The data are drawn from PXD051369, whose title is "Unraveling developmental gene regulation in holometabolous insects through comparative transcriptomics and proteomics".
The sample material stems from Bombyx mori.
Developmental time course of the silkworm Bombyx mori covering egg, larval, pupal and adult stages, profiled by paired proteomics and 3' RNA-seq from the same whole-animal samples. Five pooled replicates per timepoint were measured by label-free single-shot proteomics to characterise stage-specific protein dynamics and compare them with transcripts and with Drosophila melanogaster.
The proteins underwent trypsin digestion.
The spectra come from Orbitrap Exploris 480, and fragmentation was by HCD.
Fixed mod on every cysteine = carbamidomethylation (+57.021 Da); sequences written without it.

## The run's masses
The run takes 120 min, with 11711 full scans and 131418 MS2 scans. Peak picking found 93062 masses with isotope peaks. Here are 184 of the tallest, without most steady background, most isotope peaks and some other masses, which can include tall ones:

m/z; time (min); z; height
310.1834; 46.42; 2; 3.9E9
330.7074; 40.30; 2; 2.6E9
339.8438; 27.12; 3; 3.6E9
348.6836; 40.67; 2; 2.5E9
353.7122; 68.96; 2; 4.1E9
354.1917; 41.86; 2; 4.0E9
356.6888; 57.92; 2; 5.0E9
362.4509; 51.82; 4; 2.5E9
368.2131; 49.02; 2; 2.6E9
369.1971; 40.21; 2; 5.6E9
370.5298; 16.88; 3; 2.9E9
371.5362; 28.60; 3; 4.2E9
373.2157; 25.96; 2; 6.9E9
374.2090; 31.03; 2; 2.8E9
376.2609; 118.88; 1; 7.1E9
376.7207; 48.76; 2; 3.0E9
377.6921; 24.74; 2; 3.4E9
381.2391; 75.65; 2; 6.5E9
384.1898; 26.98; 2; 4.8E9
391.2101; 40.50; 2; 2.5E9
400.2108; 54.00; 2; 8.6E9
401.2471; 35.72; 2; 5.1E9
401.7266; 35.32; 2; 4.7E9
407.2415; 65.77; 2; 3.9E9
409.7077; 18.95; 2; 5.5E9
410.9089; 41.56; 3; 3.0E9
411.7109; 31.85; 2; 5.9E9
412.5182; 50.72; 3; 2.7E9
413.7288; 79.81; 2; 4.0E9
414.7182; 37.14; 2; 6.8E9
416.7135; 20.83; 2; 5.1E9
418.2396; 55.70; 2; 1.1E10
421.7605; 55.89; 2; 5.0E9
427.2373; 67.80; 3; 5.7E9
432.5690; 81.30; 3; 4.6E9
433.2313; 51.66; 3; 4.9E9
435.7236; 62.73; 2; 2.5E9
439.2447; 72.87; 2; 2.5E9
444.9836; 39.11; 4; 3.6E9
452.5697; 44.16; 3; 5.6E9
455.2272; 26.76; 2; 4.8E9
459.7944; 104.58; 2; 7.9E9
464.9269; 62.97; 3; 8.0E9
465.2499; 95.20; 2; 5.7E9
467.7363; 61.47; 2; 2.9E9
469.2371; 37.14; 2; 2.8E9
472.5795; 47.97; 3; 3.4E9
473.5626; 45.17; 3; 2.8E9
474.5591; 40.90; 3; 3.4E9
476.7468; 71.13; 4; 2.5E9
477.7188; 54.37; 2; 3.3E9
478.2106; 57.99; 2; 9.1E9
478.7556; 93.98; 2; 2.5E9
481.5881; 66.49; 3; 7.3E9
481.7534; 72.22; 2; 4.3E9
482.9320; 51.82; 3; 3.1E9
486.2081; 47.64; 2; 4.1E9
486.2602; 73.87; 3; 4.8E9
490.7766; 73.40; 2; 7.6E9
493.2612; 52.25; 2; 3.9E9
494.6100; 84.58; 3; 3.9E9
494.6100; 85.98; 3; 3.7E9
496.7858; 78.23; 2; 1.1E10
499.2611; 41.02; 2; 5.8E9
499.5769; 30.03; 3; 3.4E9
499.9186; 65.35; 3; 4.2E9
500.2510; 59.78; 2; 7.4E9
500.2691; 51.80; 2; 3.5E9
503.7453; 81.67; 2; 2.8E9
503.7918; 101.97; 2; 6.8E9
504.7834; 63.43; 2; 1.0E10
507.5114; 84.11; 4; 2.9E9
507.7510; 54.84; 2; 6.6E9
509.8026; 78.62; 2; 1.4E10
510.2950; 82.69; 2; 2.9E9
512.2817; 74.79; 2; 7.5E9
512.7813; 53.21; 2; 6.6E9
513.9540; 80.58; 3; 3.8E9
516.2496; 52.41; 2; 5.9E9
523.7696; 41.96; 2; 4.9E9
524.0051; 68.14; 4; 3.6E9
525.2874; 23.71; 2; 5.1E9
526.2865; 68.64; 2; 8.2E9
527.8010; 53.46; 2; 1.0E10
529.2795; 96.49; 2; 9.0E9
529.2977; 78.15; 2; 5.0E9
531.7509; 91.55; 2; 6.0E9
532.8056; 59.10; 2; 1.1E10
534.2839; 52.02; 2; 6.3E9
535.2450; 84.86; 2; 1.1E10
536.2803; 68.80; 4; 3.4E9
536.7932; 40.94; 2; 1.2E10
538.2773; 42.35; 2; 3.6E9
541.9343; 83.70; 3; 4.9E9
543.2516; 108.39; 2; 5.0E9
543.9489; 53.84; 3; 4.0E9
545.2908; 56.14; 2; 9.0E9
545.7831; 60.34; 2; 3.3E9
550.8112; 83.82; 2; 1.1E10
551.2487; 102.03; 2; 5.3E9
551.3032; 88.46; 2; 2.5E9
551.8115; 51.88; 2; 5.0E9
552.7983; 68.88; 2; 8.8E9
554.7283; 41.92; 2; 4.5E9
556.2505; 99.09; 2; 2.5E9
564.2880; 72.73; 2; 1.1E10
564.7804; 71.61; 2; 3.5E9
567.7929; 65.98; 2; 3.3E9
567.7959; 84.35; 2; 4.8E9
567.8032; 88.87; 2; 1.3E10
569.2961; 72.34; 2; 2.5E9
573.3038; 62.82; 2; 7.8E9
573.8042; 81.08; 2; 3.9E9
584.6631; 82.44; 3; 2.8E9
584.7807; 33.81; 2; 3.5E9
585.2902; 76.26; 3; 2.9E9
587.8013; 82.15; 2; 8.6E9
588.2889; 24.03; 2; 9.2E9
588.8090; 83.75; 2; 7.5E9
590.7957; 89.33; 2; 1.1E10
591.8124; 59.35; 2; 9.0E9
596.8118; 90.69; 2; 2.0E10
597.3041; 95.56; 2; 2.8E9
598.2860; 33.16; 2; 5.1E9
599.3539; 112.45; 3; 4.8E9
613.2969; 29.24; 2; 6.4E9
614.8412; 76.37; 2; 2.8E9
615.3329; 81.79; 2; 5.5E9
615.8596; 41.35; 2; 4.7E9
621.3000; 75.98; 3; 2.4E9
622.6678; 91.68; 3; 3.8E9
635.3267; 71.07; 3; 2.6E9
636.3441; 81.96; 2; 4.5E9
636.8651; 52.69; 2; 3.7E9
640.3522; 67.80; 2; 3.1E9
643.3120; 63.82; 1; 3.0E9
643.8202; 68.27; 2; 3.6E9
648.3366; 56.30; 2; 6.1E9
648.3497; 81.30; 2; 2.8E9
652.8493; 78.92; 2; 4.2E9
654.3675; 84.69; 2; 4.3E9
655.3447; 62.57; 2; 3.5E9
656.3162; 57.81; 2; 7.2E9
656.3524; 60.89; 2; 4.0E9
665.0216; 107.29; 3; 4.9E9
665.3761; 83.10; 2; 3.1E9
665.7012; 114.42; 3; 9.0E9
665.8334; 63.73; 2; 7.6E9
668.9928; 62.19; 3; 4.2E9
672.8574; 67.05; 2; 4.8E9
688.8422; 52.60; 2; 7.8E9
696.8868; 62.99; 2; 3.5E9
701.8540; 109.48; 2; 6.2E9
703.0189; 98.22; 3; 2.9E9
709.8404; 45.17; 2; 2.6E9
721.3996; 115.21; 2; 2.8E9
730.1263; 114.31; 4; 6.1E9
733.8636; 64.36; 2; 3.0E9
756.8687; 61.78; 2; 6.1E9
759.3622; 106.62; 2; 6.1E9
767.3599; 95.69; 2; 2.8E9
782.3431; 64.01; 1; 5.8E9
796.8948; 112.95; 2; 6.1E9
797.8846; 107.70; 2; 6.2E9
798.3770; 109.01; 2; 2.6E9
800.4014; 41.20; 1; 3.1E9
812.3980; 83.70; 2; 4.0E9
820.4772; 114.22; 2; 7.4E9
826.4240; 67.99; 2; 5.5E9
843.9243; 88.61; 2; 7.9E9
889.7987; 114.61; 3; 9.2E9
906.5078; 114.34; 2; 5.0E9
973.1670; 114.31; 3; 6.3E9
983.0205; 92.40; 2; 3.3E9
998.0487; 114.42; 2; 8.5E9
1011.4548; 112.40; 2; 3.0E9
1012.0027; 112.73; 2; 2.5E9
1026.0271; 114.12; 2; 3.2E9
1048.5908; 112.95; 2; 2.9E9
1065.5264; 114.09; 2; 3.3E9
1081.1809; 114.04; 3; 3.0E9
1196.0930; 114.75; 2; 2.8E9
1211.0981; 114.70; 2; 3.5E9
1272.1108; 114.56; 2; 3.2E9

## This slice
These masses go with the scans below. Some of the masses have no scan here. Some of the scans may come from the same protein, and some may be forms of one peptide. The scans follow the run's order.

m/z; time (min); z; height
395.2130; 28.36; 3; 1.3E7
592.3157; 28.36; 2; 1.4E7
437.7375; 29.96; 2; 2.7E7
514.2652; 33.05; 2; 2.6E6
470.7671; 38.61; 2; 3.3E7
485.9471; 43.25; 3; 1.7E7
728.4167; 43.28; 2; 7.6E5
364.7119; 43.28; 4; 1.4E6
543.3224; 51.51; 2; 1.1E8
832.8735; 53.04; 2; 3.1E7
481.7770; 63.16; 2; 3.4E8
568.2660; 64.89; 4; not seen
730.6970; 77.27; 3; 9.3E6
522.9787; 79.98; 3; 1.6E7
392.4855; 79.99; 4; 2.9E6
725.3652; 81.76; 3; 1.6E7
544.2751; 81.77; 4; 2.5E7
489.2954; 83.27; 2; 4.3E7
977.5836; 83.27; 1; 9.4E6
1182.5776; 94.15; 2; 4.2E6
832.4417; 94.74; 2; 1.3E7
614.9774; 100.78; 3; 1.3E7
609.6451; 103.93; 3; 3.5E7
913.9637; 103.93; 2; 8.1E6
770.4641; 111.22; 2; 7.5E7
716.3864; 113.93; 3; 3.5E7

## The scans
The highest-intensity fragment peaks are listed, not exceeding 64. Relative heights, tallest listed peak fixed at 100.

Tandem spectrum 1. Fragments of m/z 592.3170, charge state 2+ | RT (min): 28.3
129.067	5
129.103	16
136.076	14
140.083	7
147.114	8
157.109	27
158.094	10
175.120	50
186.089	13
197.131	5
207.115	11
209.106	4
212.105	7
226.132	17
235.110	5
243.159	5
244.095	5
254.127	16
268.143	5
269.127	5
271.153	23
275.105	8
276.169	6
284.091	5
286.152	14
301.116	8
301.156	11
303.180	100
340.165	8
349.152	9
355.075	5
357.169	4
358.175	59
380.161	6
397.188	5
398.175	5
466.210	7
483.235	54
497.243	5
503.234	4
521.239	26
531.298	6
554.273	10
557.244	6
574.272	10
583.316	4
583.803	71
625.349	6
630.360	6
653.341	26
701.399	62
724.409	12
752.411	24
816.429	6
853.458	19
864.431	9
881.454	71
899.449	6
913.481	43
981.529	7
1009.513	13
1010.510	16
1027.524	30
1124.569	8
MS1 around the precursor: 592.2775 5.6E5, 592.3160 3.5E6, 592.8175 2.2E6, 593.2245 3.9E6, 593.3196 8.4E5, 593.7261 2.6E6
Call: RNPDAVVEQR [high]
Protein: Peroxisomal multifunctional enzyme type 2 (101745499, A0A8R2AN00)
Interpreted peaks: y1+ = 175.120; y2+ = 303.180; y4+ = 531.298; y5+ = 630.360; y6+ = 701.399; y7+ = 816.429; y8+ = 913.481; y9+ = 1027.524; b2+ = 271.153; b4+ = 483.235; b5+ = 554.273; b6+ = 653.341; b7+ = 752.411; b8+ = 881.454; b9+ = 1009.513; y1-H2O+ = 157.109; y1-NH3+ = 158.094; y2-NH3+ = 286.152; b2-NH3+ = 254.127; b4-NH3+ = 466.210; b5-NH3++ = 269.127; b8-NH3+ = 864.431; a2+ = 243.159; a6+ = 625.349; a8+ = 853.458; precursor-H2O++ = 583.316; precursor-NH3++ = 583.803; internal NP = 212.105; b9+ isotope = 1010.510

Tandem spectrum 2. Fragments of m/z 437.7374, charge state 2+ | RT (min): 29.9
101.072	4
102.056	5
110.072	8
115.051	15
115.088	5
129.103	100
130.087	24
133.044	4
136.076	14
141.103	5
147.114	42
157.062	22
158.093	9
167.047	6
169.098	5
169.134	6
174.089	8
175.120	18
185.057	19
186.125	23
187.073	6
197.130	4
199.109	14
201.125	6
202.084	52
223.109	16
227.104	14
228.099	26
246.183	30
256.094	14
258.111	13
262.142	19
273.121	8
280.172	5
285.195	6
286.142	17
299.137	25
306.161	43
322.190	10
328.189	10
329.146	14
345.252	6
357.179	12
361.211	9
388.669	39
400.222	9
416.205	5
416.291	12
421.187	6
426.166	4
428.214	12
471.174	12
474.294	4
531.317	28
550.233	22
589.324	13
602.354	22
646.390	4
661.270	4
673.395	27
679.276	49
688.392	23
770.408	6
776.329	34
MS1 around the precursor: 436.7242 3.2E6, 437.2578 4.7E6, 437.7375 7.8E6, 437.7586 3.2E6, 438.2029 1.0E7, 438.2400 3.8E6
Call: SNAADAVVK [high]
Protein: Peroxisomal multifunctional enzyme type 2 (101745499, A0A8R2AN00)
Interpreted peaks: y1+ = 147.114; y2+ = 246.183; y3+ = 345.252; y4+ = 416.291; y5+ = 531.317; y6+ = 602.354; y7+ = 673.395; b2+ = 202.084; b3+ = 273.121; y1-H2O+ = 129.103; y1-NH3+ = 130.087; y8-NH3+ = 770.408; b2-NH3+ = 185.057; b3-NH3+ = 256.094; a2+ = 174.089; internal AAD = 258.111; internal DAV = 286.142; internal AADA = 329.146; internal ADAV = 357.179
Apparently also in the isolation window: VPEEDMR, 2+, precursor 438.20. Ions: y1+ = 175.120; b2+ = 197.130; y2+ = 306.161; y3+ = 421.187; y4+ = 550.233; y5+ = 679.276; y6+ = 776.329

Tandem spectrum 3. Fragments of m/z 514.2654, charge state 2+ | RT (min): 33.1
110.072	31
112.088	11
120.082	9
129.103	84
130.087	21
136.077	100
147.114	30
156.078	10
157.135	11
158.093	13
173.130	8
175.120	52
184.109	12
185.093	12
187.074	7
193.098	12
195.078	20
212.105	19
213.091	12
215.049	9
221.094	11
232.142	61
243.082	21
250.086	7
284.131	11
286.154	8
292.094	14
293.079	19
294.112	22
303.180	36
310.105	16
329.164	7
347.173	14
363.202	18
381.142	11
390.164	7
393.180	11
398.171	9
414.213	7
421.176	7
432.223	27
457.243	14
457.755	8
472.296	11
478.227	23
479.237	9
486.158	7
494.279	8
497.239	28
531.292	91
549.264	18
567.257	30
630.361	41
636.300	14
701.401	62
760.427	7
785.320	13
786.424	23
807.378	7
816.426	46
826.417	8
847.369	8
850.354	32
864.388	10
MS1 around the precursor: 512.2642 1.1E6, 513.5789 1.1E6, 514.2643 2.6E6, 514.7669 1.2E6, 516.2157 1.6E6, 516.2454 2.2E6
Compared with scan 1, the neutral mass is about 156.10 Da lighter. Shared peaks include that scan's y1+, y2+, y4+, y5+, y6+ and y7+. Moved by the same mass: that scan's b5+ to 398.171 (b4+ here), b6+ to 497.239 (b5+ here).
Call: NPDAVVEQR [high]
Protein: Peroxisomal multifunctional enzyme type 2 (101745499, A0A8R2AN00)
Interpreted peaks: y1+ = 175.120; y2+ = 303.180; y3+ = 432.223; y4+ = 531.292; y5+ = 630.361; y6+ = 701.401; y7+ = 816.426; y8++ = 457.243; b2+ = 212.105; b4+ = 398.171; b5+ = 497.239; y1-NH3+ = 158.093; y2-NH3+ = 286.154; y3-H2O+ = 414.213; b2-NH3+ = 195.078; b3-NH3+ = 310.105; b4-NH3+ = 381.142; a2+ = 184.109; Imm-R-NH3 = 112.088

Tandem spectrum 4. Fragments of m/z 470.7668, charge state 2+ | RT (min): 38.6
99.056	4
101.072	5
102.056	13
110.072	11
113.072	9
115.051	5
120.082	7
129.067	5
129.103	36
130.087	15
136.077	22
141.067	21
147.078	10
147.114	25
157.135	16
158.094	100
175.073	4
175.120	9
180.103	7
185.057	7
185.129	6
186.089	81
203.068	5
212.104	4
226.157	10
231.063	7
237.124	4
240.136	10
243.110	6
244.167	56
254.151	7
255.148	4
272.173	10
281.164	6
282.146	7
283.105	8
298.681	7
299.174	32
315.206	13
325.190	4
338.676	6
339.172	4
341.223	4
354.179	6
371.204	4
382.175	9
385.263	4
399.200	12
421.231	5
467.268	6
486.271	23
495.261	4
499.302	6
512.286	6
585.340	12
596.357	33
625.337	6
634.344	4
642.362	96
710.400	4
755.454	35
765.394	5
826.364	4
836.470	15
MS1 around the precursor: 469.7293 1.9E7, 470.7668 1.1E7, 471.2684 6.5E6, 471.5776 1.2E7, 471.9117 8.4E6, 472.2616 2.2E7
Call: NAIGVGNAPK [high]
Protein: Peroxisomal multifunctional enzyme type 2 (101745499, A0A8R2AN00)
Interpreted peaks: y1+ = 147.114; y2+ = 244.167; y3+ = 315.206; y5+ = 486.271; y6+ = 585.340; y7+ = 642.362; y8+ = 755.454; b2+ = 186.089; b3+ = 299.174; b6+ = 512.286; y1-H2O+ = 129.103; y1-NH3+ = 130.087; y2-H2O+ = 226.157; y7-NH3+ = 625.337; b3-H2O+ = 281.164; b3-NH3+ = 282.146; b4-NH3+ = 339.172; b6-NH3+ = 495.261; a2+ = 158.094; internal AI-CO = 157.135; internal AI = 185.129; internal GNA = 243.110; internal AIGV = 341.223

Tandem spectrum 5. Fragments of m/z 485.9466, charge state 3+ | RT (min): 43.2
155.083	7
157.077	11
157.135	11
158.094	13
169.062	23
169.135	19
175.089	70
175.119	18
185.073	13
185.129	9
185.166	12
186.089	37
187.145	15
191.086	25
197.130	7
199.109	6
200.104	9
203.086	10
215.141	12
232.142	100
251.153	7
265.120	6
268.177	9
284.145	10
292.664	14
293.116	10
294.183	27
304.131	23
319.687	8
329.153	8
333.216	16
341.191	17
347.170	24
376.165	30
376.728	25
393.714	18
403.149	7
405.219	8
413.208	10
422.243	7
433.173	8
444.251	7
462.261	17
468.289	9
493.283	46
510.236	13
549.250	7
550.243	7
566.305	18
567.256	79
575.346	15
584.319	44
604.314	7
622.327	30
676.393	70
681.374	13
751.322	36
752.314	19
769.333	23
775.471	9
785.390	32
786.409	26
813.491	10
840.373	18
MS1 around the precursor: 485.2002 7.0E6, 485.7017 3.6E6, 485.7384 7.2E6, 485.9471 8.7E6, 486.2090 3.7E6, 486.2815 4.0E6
Call: KRPSDPVTIESVK [high]
Protein: Peroxisomal multifunctional enzyme type 2 (101745499, A0A8R2AN00)
Interpreted peaks: y3+ = 333.216; y4+ = 462.261; y5+ = 575.346; y6+ = 676.393; b5+ = 584.319; b5++ = 292.664; b6+ = 681.374; b6++ = 341.191; y4-H2O+ = 444.251; b2-NH3+ = 268.177; b5-H2O+ = 566.305; internal DPVT = 413.208

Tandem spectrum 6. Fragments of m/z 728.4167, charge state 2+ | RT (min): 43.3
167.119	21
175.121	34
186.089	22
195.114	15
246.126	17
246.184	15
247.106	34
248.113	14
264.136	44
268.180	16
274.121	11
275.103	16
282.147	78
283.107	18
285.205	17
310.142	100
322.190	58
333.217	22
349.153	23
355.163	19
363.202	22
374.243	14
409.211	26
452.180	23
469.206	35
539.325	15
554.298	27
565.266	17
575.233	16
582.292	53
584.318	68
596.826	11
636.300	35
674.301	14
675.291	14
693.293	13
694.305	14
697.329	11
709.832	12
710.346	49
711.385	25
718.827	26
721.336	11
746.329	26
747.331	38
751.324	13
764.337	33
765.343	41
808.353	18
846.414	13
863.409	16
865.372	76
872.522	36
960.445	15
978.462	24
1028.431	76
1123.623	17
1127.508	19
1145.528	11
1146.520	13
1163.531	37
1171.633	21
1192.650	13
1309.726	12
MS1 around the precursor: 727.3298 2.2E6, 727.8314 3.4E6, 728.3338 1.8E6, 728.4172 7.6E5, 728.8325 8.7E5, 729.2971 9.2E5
Call: KRPSDPVTIESVK [fairly high]
Protein: Peroxisomal multifunctional enzyme type 2 (101745499, A0A8R2AN00)
Interpreted peaks: y2+ = 246.184; y3+ = 333.217; y8+ = 872.522; y11+ = 1171.633; b2+ = 285.205; b5+ = 584.318; b10+ = 1123.623; b12+ = 1309.726; b2-NH3+ = 268.180; b11-H2O+ = 1192.650; b11-H2O++ = 596.826

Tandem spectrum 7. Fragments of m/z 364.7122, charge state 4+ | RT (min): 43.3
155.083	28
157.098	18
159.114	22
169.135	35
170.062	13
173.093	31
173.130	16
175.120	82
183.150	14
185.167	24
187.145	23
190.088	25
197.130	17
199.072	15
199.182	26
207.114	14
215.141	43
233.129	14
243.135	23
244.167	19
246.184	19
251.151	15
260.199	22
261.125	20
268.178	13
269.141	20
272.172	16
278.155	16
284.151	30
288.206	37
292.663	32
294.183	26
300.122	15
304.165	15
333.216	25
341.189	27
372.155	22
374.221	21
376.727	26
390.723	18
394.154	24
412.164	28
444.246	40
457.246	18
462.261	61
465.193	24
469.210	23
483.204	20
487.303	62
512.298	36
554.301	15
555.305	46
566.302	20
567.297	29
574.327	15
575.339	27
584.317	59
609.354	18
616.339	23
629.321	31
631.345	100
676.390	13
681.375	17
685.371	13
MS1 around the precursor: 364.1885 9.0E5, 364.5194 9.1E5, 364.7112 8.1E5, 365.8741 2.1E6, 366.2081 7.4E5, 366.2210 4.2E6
Same neutral mass as scan 6, in a different charge state and at about the same time. The peaks in common include that scan's b5+, y2+ and y3+.
Call: KRPSDPVTIESVK [high]
Protein: Peroxisomal multifunctional enzyme type 2 (101745499, A0A8R2AN00)
Interpreted peaks: y2+ = 246.184; y3+ = 333.216; y4+ = 462.261; y5+ = 575.339; y6+ = 676.390; b4+++ = 157.098; b5+ = 584.317; b5++ = 292.663; b6+ = 681.375; b6++ = 341.189; b7++ = 390.723; y4-H2O+ = 444.246; b2-NH3+ = 268.178; b5-H2O+ = 566.302; b5-NH3+ = 567.297; b5-NH3++ = 284.151; internal PSD = 300.122

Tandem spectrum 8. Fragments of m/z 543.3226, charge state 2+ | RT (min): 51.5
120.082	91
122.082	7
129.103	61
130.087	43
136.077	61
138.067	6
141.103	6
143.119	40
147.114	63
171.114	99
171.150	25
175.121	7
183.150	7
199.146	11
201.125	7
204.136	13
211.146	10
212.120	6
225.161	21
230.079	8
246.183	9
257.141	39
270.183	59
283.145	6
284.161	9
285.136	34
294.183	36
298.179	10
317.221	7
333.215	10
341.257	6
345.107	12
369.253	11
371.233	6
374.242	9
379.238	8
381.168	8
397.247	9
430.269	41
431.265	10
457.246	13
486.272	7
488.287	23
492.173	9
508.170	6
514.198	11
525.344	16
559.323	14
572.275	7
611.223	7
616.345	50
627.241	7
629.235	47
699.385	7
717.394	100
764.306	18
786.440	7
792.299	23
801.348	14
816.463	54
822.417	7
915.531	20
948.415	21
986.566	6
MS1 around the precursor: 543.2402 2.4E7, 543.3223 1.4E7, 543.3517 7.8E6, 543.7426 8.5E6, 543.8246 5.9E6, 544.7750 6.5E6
Call: VAVVTGAGGGLGK [high]
Protein: Peroxisomal multifunctional enzyme type 2 (101745499, A0A8R2AN00)
Interpreted peaks: y1+ = 147.114; y2+ = 204.136; y3+ = 317.221; y4+ = 374.242; y5+ = 431.265; y6+ = 488.287; y7+ = 559.323; y8+ = 616.345; y9+ = 717.394; y10+ = 816.463; y11+ = 915.531; y12+ = 986.566; b2+ = 171.114; b3+ = 270.183; b4+ = 369.253; y1-H2O+ = 129.103; y1-NH3+ = 130.087; y9-H2O+ = 699.385; a2+ = 143.119; a4+ = 341.257; internal VV-CO = 171.150; internal VV = 199.146; internal VT = 201.125; internal AVVT = 371.233
Apparently also in the isolation window: HFNDDYFK, 2+, precursor 543.24. Ions: b2+ = 285.136; y2+ = 294.183; y3+ = 457.246; y4+ = 572.275; b5+ = 629.235; b6+ = 792.299; y6+ = 801.348; y7+ = 948.415

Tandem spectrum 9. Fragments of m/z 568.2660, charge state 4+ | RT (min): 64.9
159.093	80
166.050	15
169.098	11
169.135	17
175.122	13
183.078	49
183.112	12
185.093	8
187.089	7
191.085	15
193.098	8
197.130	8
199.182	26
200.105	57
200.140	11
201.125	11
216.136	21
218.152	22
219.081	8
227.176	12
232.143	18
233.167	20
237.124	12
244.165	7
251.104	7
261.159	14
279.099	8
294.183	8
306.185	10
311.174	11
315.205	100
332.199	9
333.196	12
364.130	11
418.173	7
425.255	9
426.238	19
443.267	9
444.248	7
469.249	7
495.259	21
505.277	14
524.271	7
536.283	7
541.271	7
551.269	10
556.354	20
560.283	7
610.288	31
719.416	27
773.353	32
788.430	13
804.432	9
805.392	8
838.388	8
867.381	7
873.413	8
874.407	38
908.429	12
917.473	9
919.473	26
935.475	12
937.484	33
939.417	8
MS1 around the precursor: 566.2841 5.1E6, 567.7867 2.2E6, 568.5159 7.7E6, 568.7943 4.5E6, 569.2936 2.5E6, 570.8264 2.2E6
Call: SKLDGDKDSYWTTYDYNAK [fairly high]
Protein: Peroxisomal multifunctional enzyme type 2 (101745499, A0A8R2AN00)
Interpreted peaks: y2+ = 218.152; y3+ = 332.199; y4+ = 495.259; y5+ = 610.288; y6+ = 773.353; y7+ = 874.407; b2+ = 216.136; b4+ = 444.248; y2-H2O+ = 200.140; y2-NH3+ = 201.125; b4-H2O+ = 426.238; Imm-W = 159.093

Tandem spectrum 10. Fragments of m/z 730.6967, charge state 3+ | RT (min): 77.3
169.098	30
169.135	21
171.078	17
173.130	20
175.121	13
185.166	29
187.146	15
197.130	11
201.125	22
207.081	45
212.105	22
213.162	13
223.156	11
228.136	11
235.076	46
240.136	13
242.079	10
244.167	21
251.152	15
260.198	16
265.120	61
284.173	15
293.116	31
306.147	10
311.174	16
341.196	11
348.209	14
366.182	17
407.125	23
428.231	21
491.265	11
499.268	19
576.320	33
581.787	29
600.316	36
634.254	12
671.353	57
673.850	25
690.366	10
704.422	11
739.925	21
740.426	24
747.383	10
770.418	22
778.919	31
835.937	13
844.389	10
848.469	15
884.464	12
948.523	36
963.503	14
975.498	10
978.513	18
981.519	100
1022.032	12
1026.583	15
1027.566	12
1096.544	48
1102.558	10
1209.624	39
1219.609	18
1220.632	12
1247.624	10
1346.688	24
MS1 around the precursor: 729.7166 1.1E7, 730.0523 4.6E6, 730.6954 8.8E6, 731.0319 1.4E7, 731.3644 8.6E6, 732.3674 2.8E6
Call: M(+15.99)SGDLNPLHIDPNVATASGHK [high]
Protein: Peroxisomal multifunctional enzyme type 2 (101745499, A0A8R2AN00)
Interpreted peaks: y2+ = 284.173; y3+ = 341.196; y4+ = 428.231; y5+ = 499.268; y6+ = 600.316; y7+ = 671.353; y8+ = 770.418; y9+ = 884.464; y10+ = 981.519; y10++ = 491.265; y11+ = 1096.544; y12+ = 1209.624; y13+ = 1346.688; y13++ = 673.850; y15++ = 778.919; y16++ = 835.937; y19++ = 978.513; y20++ = 1022.032; b2+ = 235.076; b4+ = 407.125; b6+ = 634.254; b8+ = 844.389; y10-H2O+ = 963.503; b2-CH4SO+ = 171.078; a2+ = 207.081; internal NP = 212.105; internal LH-CO = 223.156; internal LN = 228.136; internal LH = 251.152; internal PNV = 311.174; internal HID = 366.182; internal PLHID = 576.320

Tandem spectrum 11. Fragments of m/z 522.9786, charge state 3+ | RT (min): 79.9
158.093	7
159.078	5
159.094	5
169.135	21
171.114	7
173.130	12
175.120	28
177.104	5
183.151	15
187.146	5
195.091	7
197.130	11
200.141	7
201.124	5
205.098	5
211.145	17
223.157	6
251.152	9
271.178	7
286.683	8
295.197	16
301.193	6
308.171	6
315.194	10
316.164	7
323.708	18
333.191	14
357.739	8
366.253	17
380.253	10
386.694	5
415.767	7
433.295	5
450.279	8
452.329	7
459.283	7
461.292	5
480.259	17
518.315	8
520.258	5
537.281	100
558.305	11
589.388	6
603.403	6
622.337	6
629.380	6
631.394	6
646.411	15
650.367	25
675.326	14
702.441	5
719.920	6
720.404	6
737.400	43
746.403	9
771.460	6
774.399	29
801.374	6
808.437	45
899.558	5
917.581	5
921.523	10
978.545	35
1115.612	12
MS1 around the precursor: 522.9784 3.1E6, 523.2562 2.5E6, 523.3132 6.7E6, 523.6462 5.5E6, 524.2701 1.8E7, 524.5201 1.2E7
Call: KPILHGLASLGFSAR [high]
Protein: Peroxisomal multifunctional enzyme type 2 (101745499, A0A8R2AN00)
Interpreted peaks: y1+ = 175.120; y3+ = 333.191; y4+ = 480.259; y5+ = 537.281; y6+ = 650.367; y7+ = 737.400; y8+ = 808.437; y9+ = 921.523; y10+ = 978.545; y11+ = 1115.612; y11++ = 558.305; y14++ = 719.920; b4+ = 452.329; b5+ = 589.388; b5++ = 295.197; b6+ = 646.411; b6++ = 323.708; b7++ = 380.253; b8++ = 415.767; b9++ = 459.283; y1-NH3+ = 158.093; y3-NH3+ = 316.164; y5-NH3+ = 520.258; b5-NH3++ = 286.683; b6-NH3+ = 629.380; b6-NH3++ = 315.194; b9-H2O+ = 899.558; b9-H2O++ = 450.279; internal AS = 159.078; internal GL = 171.114; internal SL-CO = 173.130; internal GF-CO = 177.104; internal PI-CO = 183.151; internal HG = 195.091; internal SL = 201.124; internal GF = 205.098; internal PI = 211.145; internal LH-CO = 223.157; internal LH = 251.152; internal PILH = 461.292; internal PILHG = 518.315; internal PILHGL = 631.394

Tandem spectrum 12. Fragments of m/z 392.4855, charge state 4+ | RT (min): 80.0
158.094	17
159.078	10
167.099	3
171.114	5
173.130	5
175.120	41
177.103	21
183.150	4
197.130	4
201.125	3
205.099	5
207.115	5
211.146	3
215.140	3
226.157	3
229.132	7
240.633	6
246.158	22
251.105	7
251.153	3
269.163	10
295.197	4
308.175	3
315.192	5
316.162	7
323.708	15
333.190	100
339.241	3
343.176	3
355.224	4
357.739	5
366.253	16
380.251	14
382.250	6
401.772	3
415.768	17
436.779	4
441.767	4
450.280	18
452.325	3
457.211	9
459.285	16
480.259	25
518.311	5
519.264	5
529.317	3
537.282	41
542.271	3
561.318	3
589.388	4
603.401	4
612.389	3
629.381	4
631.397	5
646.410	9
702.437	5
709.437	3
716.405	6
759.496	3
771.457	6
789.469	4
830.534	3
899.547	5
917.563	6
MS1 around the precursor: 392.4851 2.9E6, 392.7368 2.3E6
Same neutral mass as scan 11, at another charge and at about the same time. Recurring here: that scan's b6++, b7++, b8++, b9++, y1+, y3+, y4+ and y5+.
Call: KPILHGLASLGFSAR [high]
Protein: Peroxisomal multifunctional enzyme type 2 (101745499, A0A8R2AN00)
Interpreted peaks: y1+ = 175.120; y2+ = 246.158; y3+ = 333.190; y3++ = 167.099; y4+ = 480.259; y4++ = 240.633; y5+ = 537.282; b2+ = 226.157; b3+ = 339.241; b4+ = 452.325; b5+ = 589.388; b5++ = 295.197; b6+ = 646.410; b6++ = 323.708; b7+ = 759.496; b7++ = 380.251; b8+ = 830.534; b8++ = 415.768; b9+ = 917.563; b9++ = 459.285; y1-NH3+ = 158.094; y2-NH3+ = 229.132; y3-NH3+ = 316.162; b6-NH3+ = 629.381; b6-NH3++ = 315.192; b9-H2O+ = 899.547; b9-H2O++ = 450.280; internal AS = 159.078; internal GL = 171.114; internal SL-CO = 173.130; internal GF-CO = 177.103; internal PI-CO = 183.150; internal SL = 201.125; internal GF = 205.099; internal PI = 211.146; internal LH = 251.153; internal LHG = 308.175; internal PILHG = 518.311; internal PILHGL = 631.397

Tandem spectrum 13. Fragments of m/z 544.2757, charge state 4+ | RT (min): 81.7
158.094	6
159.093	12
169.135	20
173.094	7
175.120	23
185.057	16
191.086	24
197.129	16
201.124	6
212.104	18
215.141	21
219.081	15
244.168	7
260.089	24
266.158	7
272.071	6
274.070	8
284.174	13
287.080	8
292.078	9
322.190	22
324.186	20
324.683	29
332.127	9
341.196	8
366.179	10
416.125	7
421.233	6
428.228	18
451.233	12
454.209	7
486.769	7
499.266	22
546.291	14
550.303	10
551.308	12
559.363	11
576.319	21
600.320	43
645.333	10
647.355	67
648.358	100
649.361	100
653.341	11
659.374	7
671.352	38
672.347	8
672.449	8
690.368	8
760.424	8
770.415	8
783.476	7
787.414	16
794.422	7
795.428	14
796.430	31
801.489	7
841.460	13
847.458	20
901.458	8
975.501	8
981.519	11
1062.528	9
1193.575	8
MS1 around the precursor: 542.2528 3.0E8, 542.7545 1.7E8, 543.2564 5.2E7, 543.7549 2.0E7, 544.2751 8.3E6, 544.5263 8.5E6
Relative to scan 10, this peptide measures about 15.99 Da lighter. Shared peaks include scan 10's y2+, y3+, y4+, y5+, y6+, y7+, y8+ and y10+. Shifted by that mass: scan 10's b2+ to 219.081.
Call: MSGDLNPLHIDPNVATASGHK [high]
Protein: Peroxisomal multifunctional enzyme type 2 (101745499, A0A8R2AN00)
Interpreted peaks: y2+ = 284.174; y3+ = 341.196; y4+ = 428.228; y5+ = 499.266; y6+ = 600.320; y7+ = 671.352; y8+ = 770.415; y10+ = 981.519; b2+ = 219.081; b11+ = 1193.575; y7-H2O+ = 653.341; a2+ = 191.086; internal SGD = 260.089; internal HID = 366.179; internal PLHID = 576.319

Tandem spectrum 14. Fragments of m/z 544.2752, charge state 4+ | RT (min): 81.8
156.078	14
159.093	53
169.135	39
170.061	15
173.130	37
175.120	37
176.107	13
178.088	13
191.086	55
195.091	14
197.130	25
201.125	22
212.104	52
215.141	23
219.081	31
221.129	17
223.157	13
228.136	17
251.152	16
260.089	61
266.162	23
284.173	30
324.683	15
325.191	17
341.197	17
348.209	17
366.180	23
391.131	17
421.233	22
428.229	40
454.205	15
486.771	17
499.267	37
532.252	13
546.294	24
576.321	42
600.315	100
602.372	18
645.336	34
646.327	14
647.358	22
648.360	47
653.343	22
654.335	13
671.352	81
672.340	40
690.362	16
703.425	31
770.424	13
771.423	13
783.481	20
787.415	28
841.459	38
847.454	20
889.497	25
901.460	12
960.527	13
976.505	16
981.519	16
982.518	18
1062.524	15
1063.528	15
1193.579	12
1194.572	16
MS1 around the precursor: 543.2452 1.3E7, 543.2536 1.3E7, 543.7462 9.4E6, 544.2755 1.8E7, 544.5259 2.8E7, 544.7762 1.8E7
The same precursor as scan 13 and at about the same time. Recurring here: that scan's y2+, y3+, y4+, y5+, y6+, y7+, y8+ and y10+.
Call: MSGDLNPLHIDPNVATASGHK [high]
Protein: Peroxisomal multifunctional enzyme type 2 (101745499, A0A8R2AN00)
Interpreted peaks: y2+ = 284.173; y3+ = 341.197; y4+ = 428.229; y5+ = 499.267; y6+ = 600.315; y7+ = 671.352; y8+ = 770.424; y10+ = 981.519; b2+ = 219.081; b4+ = 391.131; b11+ = 1193.579; y2-H2O+ = 266.162; y7-H2O+ = 653.343; y7-NH3+ = 654.335; a2+ = 191.086; internal SGD = 260.089; internal LNP = 325.191; internal HID = 366.180; internal PLHID = 576.321; y10+ isotope = 982.518

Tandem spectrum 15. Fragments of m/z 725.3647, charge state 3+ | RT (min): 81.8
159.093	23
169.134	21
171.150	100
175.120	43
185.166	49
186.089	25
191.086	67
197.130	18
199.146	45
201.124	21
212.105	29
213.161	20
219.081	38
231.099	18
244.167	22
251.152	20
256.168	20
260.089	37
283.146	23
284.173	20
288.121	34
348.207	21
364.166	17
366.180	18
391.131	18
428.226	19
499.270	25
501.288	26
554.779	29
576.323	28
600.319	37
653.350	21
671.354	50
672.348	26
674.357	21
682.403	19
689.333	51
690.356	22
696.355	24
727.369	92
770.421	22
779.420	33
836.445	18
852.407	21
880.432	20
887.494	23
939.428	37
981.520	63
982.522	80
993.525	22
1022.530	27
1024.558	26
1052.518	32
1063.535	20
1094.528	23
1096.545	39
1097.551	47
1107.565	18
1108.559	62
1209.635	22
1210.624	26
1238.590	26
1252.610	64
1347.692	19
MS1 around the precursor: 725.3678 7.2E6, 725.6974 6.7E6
Same neutral mass as scan 14, in a different charge state and at about the same time. Shared peaks include scan 14's b4+, y2+, y4+, y5+, y6+, y7+, y8+ and y10+.
Call: MSGDLNPLHIDPNVATASGHK [high]
Protein: Peroxisomal multifunctional enzyme type 2 (101745499, A0A8R2AN00)
Interpreted peaks: y2+ = 284.173; y4+ = 428.226; y5+ = 499.270; y6+ = 600.319; y7+ = 671.354; y8+ = 770.421; y10+ = 981.520; y11+ = 1096.545; y12+ = 1209.635; b2+ = 219.081; b4+ = 391.131; y7-H2O+ = 653.350; a2+ = 191.086; internal SGD = 260.089; internal PLH = 348.207; internal HID = 366.180; y11+ isotope = 1097.551

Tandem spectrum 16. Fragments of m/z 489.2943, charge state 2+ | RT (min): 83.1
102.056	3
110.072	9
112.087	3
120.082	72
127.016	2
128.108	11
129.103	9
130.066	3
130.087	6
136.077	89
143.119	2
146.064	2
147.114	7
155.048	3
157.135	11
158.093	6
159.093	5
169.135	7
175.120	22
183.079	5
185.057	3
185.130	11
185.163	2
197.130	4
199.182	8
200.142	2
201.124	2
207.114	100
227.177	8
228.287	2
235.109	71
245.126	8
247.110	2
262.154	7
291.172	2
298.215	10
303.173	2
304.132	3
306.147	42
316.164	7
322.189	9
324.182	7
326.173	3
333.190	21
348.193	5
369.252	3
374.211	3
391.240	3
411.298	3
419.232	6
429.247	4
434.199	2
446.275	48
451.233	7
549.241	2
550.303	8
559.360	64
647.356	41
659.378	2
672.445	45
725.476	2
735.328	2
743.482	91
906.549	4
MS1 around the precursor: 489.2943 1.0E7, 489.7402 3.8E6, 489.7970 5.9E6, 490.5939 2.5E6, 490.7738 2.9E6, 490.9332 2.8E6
Call: AYALLLASR [high]
Protein: Peroxisomal multifunctional enzyme type 2 (101745499, A0A8R2AN00)
Interpreted peaks: y1+ = 175.120; y2+ = 262.154; y3+ = 333.190; y4+ = 446.275; y5+ = 559.360; y6+ = 672.445; y7+ = 743.482; y8+ = 906.549; b2+ = 235.109; b3+ = 306.147; b4+ = 419.232; y1-NH3+ = 158.093; y2-NH3+ = 245.126; y3-NH3+ = 316.164; y4-NH3+ = 429.247; y7-H2O+ = 725.476; a2+ = 207.114; internal AL-CO = 157.135; internal AL = 185.130; internal LL-CO = 199.182; internal LL = 227.177; internal ALL = 298.215; internal YAL = 348.193; internal ALLL = 411.298; Imm-R-NH3 = 112.087; Imm-Y = 136.077

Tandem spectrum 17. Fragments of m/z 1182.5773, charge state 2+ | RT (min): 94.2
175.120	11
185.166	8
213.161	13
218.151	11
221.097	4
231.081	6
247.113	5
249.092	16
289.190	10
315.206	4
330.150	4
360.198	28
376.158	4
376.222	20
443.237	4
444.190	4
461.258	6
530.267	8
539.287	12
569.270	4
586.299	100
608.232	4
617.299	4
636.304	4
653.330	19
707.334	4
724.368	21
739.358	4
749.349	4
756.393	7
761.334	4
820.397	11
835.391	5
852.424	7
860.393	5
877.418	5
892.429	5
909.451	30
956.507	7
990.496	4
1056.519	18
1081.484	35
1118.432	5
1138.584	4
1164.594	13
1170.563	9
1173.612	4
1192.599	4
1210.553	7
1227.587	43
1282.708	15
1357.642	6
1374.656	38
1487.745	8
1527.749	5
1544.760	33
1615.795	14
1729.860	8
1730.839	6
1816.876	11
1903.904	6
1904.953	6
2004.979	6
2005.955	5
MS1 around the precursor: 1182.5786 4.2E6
Call: IVM(+15.99)TSSNAGLFGNFGQANYSAAK [high]
Protein: Peroxisomal multifunctional enzyme type 2 (101745499, A0A8R2AN00)
Interpreted peaks: y2+ = 218.151; y3+ = 289.190; y4+ = 376.222; y5+ = 539.287; y6+ = 653.330; y7+ = 724.368; y8+ = 852.424; y9+ = 909.451; y10+ = 1056.519; y11+ = 1170.563; y12+ = 1227.587; y13+ = 1374.656; y14+ = 1487.745; y15+ = 1544.760; y16+ = 1615.795; y18+ = 1816.876; y19+ = 1903.904; b2+ = 213.161; b3+ = 360.198; b7+ = 749.349; b8+ = 820.397; b9+ = 877.418; b10+ = 990.496; y6-NH3+ = 636.304; y9-NH3+ = 892.429; y12-NH3+ = 1210.553; y15-NH3+ = 1527.749; b4-H2O+ = 443.237; b5-H2O+ = 530.267; b6-H2O+ = 617.299; b8-CH4SO+ = 756.393; b9-NH3+ = 860.393; a2+ = 185.166; internal M(+15.99)T-CO = 221.097; internal M(+15.99)T-H2O = 231.081; internal VM(+15.99) = 247.113; internal M(+15.99)T = 249.092

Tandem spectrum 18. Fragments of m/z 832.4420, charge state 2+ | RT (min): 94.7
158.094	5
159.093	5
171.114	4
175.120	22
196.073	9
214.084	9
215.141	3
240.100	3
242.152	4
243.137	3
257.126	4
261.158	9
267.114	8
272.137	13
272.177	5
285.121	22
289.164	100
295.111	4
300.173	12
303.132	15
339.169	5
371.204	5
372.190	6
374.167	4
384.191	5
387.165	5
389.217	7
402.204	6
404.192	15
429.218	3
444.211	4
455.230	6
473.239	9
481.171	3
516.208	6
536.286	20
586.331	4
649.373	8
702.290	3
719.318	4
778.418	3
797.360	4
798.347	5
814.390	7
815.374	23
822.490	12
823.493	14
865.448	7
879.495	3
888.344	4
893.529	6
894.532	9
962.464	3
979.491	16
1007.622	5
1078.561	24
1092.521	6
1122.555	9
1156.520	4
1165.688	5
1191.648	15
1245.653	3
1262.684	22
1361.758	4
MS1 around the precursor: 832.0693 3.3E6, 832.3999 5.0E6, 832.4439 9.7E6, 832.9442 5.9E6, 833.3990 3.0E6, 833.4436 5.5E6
Call: GSSAVAIVNSEIFQNK [high]
Protein: Peroxisomal multifunctional enzyme type 2 (101745499, A0A8R2AN00)
Interpreted peaks: y2+ = 261.158; y3+ = 389.217; y4+ = 536.286; y5+ = 649.373; y6+ = 778.418; y7+ = 865.448; y8+ = 979.491; y9+ = 1078.561; y10+ = 1191.648; y11+ = 1262.684; y12+ = 1361.758; b4+ = 303.132; b5+ = 402.204; b6+ = 473.239; y3-H2O+ = 371.204; y3-NH3+ = 372.190; y8-NH3+ = 962.464; y11-NH3+ = 1245.653; b3-H2O+ = 214.084; b4-H2O+ = 285.121; b5-H2O+ = 384.191; b6-H2O+ = 455.230; internal AVA = 242.152; internal NSEI = 444.211

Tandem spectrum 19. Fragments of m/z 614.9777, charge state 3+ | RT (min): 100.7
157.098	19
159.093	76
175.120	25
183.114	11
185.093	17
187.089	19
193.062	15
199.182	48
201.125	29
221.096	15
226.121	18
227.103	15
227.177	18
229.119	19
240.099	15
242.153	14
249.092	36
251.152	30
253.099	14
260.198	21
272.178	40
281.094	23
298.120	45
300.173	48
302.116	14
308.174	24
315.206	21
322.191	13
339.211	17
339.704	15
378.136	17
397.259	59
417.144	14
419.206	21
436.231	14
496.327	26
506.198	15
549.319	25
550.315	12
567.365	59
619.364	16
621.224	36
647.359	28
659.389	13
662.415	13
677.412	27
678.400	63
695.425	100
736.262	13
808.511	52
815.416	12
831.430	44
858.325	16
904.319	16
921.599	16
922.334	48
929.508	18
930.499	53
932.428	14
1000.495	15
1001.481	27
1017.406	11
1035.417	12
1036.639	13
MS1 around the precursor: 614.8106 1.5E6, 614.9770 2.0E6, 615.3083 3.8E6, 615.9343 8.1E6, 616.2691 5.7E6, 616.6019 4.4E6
Call: M(+15.99)TEQDWDLIQAVHLK [high]
Protein: Peroxisomal multifunctional enzyme type 2 (101745499, A0A8R2AN00)
Interpreted peaks: y2+ = 260.198; y3+ = 397.259; y4+ = 496.327; y5+ = 567.365; y6+ = 695.425; y7+ = 808.511; y8+ = 921.599; b2+ = 249.092; b3+ = 378.136; b4+ = 506.198; b5+ = 621.224; b7+ = 922.334; b8+ = 1035.417; y6-NH3+ = 678.400; y6-NH3++ = 339.704; b2-CH4SO+ = 185.093; b7-H2O+ = 904.319; b8-H2O+ = 1017.406; a2+ = 221.096; internal LI-CO = 199.182; internal DL-CO = 201.125; internal LI = 227.177; internal DL = 229.119; internal IQ = 242.153; internal HL = 251.152; internal DW = 302.116; internal AVH = 308.174; internal DWD = 417.144; internal QAVH = 436.231; Imm-W = 159.093

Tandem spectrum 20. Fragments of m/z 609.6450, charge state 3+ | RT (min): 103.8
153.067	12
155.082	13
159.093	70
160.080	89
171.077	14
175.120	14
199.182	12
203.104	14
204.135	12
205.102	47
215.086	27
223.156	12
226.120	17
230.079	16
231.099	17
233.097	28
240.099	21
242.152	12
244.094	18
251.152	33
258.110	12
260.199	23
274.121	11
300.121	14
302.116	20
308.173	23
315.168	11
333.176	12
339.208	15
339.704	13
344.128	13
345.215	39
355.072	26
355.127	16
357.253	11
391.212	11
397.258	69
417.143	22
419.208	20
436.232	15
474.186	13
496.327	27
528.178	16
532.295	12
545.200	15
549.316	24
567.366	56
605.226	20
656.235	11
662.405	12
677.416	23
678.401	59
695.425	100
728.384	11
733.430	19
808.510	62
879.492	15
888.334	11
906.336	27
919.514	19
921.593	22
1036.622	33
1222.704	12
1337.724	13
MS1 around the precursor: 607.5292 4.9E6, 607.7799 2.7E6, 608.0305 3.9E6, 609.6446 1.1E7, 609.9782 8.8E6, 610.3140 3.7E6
Relative to scan 19, this peptide measures about 16.00 Da lighter. The peaks in common include that scan's y2+, y3+, y4+, y5+, y6+, y7+ and y8+. Moved by the same mass: that scan's b2+ to 233.097, b5+ to 605.226, b7+ to 906.336.
Call: MTEQDWDLIQAVHLK [high]
Protein: Peroxisomal multifunctional enzyme type 2 (101745499, A0A8R2AN00)
Interpreted peaks: y2+ = 260.199; y3+ = 397.258; y4+ = 496.327; y5+ = 567.366; y6+ = 695.425; y7+ = 808.510; y8+ = 921.593; y9+ = 1036.622; y10+ = 1222.704; y11+ = 1337.724; b2+ = 233.097; b5+ = 605.226; b7+ = 906.336; y6-NH3+ = 678.401; y6-NH3++ = 339.704; b2-H2O+ = 215.086; b3-H2O+ = 344.128; a2+ = 205.102; internal TE-CO = 203.104; internal HL-CO = 223.156; internal TE = 231.099; internal EQ-H2O = 240.099; internal IQ = 242.152; internal QD = 244.094; internal HL = 251.152; internal EQ = 258.110; internal DW-CO = 274.121; internal DW = 302.116; internal AVH = 308.173; internal DWD = 417.143; internal QAVH = 436.232; internal TEQD = 474.186; internal QDWD = 545.200; Imm-W = 159.093

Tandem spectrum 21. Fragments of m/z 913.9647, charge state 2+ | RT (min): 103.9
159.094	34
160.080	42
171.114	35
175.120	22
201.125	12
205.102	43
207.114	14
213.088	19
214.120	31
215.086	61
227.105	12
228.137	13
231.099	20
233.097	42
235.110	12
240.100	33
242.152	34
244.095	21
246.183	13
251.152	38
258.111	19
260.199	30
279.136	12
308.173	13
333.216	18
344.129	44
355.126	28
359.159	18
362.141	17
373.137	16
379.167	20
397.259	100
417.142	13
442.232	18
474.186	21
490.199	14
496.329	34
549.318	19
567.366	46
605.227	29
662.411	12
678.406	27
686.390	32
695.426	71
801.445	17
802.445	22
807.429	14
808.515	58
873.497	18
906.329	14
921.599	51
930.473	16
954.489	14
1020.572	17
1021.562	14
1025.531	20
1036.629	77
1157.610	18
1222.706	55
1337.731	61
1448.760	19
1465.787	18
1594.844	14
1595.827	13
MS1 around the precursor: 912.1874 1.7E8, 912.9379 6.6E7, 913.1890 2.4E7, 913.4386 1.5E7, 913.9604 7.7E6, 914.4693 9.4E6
The same neutral mass as scan 20, at another charge and at about the same time. Recurring here: scan 20's y4+, y5+, y6+, y7+, y8+, y9+, y10+ and y11+.
Call: MTEQDWDLIQAVHLK [high]
Protein: Peroxisomal multifunctional enzyme type 2 (101745499, A0A8R2AN00)
Interpreted peaks: y2+ = 260.199; y3+ = 397.259; y4+ = 496.329; y5+ = 567.366; y6+ = 695.426; y7+ = 808.515; y8+ = 921.599; y9+ = 1036.629; y10+ = 1222.706; y11+ = 1337.731; y12+ = 1465.787; y13+ = 1594.844; b2+ = 233.097; b3+ = 362.141; b4+ = 490.199; b5+ = 605.227; b7+ = 906.329; y6-NH3+ = 678.406; y12-NH3+ = 1448.760; b2-H2O+ = 215.086; b3-H2O+ = 344.129; a2+ = 205.102; internal AV = 171.114; internal TE-H2O = 213.088; internal TE = 231.099; internal EQ-H2O = 240.100; internal IQ = 242.152; internal QD = 244.095; internal HL = 251.152; internal EQ = 258.111; internal AVH = 308.173; internal EQD-H2O = 355.126; internal TEQ = 359.159; internal EQD = 373.137; internal DWD = 417.142; internal TEQD = 474.186; Imm-W = 159.094

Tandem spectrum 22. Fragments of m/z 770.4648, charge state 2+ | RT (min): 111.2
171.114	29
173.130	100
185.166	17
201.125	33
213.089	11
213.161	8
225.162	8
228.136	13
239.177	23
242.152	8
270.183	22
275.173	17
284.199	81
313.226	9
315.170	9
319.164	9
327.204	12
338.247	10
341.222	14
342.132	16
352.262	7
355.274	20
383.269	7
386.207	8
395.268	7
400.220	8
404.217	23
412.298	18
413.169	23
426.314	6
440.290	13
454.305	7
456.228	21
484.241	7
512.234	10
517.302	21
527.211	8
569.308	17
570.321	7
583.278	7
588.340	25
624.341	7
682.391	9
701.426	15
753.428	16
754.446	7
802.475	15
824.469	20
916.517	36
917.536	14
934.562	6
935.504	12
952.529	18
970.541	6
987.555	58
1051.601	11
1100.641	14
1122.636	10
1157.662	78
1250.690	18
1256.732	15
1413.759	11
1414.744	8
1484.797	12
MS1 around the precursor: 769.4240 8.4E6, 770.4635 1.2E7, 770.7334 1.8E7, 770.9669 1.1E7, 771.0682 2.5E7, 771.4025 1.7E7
Call: LGLVGLANTLAIEGAK [high]
Protein: Peroxisomal multifunctional enzyme type 2 (101745499, A0A8R2AN00)
Interpreted peaks: y3+ = 275.173; y4+ = 404.217; y5+ = 517.302; y6+ = 588.340; y7+ = 701.426; y8+ = 802.475; y9+ = 916.517; y10+ = 987.555; y11+ = 1100.641; y12+ = 1157.662; y13+ = 1256.732; b2+ = 171.114; b3+ = 284.199; b4+ = 383.269; b5+ = 440.290; y2-NH3+ = 201.125; y4-H2O+ = 386.207; a4+ = 355.274; a5+ = 412.298; internal LV-CO = 185.166; internal LV = 213.161; internal GLA = 242.152; internal GLV = 270.183; internal GLVG = 327.204; internal VGLA = 341.222; internal LANT = 400.220

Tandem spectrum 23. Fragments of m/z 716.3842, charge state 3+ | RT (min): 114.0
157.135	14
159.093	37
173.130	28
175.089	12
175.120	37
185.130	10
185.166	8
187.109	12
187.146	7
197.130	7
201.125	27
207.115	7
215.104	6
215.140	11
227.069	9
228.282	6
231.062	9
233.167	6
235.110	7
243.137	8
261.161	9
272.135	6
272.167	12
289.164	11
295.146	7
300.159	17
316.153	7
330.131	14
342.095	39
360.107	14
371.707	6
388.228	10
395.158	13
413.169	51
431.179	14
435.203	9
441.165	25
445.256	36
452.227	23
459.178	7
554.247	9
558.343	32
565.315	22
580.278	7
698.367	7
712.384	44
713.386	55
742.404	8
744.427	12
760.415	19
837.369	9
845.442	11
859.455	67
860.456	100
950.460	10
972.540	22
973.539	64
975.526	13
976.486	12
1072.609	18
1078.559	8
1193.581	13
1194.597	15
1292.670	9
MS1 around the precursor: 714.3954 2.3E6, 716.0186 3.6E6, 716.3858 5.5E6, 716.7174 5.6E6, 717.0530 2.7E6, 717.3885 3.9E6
Call: IADVTLELVDKLQEFEER [fairly high]
Protein: Peroxisomal multifunctional enzyme type 2 (101745499, A0A8R2AN00)
Interpreted peaks: y1+ = 175.120; y4+ = 580.278; y6+ = 837.369; y7+ = 950.460; y8+ = 1078.559; y9+ = 1193.581; y10+ = 1292.670; b2+ = 185.130; b3+ = 300.159; b7+ = 742.404; a2+ = 157.135; a3+ = 272.167

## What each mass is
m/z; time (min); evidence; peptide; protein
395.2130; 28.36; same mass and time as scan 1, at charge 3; RNPDAVVEQR; Peroxisomal multifunctional enzyme type 2 (A0A8R2AN00)
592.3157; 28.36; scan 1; RNPDAVVEQR; Peroxisomal multifunctional enzyme type 2 (A0A8R2AN00)
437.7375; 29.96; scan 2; SNAADAVVK; Peroxisomal multifunctional enzyme type 2 (A0A8R2AN00)
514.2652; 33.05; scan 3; NPDAVVEQR; Peroxisomal multifunctional enzyme type 2 (A0A8R2AN00)
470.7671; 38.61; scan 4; NAIGVGNAPK; Peroxisomal multifunctional enzyme type 2 (A0A8R2AN00)
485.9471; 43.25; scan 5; KRPSDPVTIESVK; Peroxisomal multifunctional enzyme type 2 (A0A8R2AN00)
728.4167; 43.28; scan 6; KRPSDPVTIESVK; Peroxisomal multifunctional enzyme type 2 (A0A8R2AN00)
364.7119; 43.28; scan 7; KRPSDPVTIESVK; Peroxisomal multifunctional enzyme type 2 (A0A8R2AN00)
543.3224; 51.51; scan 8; VAVVTGAGGGLGK; Peroxisomal multifunctional enzyme type 2 (A0A8R2AN00)
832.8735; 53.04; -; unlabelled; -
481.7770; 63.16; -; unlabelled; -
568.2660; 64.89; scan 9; SKLDGDKDSYWTTYDYNAK; Peroxisomal multifunctional enzyme type 2 (A0A8R2AN00)
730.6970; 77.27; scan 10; M(+15.99)SGDLNPLHIDPNVATASGHK; Peroxisomal multifunctional enzyme type 2 (A0A8R2AN00)
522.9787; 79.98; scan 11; KPILHGLASLGFSAR; Peroxisomal multifunctional enzyme type 2 (A0A8R2AN00)
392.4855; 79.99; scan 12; KPILHGLASLGFSAR; Peroxisomal multifunctional enzyme type 2 (A0A8R2AN00)
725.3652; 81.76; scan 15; MSGDLNPLHIDPNVATASGHK; Peroxisomal multifunctional enzyme type 2 (A0A8R2AN00)
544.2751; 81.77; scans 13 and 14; MSGDLNPLHIDPNVATASGHK; Peroxisomal multifunctional enzyme type 2 (A0A8R2AN00)
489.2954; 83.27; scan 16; AYALLLASR; Peroxisomal multifunctional enzyme type 2 (A0A8R2AN00)
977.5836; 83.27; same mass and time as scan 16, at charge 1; AYALLLASR; Peroxisomal multifunctional enzyme type 2 (A0A8R2AN00)
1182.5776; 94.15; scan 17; IVM(+15.99)TSSNAGLFGNFGQANYSAAK; Peroxisomal multifunctional enzyme type 2 (A0A8R2AN00)
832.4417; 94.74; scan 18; GSSAVAIVNSEIFQNK; Peroxisomal multifunctional enzyme type 2 (A0A8R2AN00)
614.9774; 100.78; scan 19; M(+15.99)TEQDWDLIQAVHLK; Peroxisomal multifunctional enzyme type 2 (A0A8R2AN00)
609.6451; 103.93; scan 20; MTEQDWDLIQAVHLK; Peroxisomal multifunctional enzyme type 2 (A0A8R2AN00)
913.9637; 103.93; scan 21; MTEQDWDLIQAVHLK; Peroxisomal multifunctional enzyme type 2 (A0A8R2AN00)
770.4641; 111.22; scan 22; LGLVGLANTLAIEGAK; Peroxisomal multifunctional enzyme type 2 (A0A8R2AN00)
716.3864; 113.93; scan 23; IADVTLELVDKLQEFEER; Peroxisomal multifunctional enzyme type 2 (A0A8R2AN00)

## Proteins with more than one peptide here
- Scans 1, 2, 3, 4, 5, 6, 7, 8, 9, 10, 11, 12, 13, 14, 15, 16, 17, 18, 19, 20, 21, 22 and 23: 15 peptides of Peroxisomal multifunctional enzyme type 2 (101745499, A0A8R2AN00). These scans cover residues 10-31, 50-58, 109-123, 144-182, 257-269, 287-323, 419-434, 460-479 and 490-525 of its 722 residues.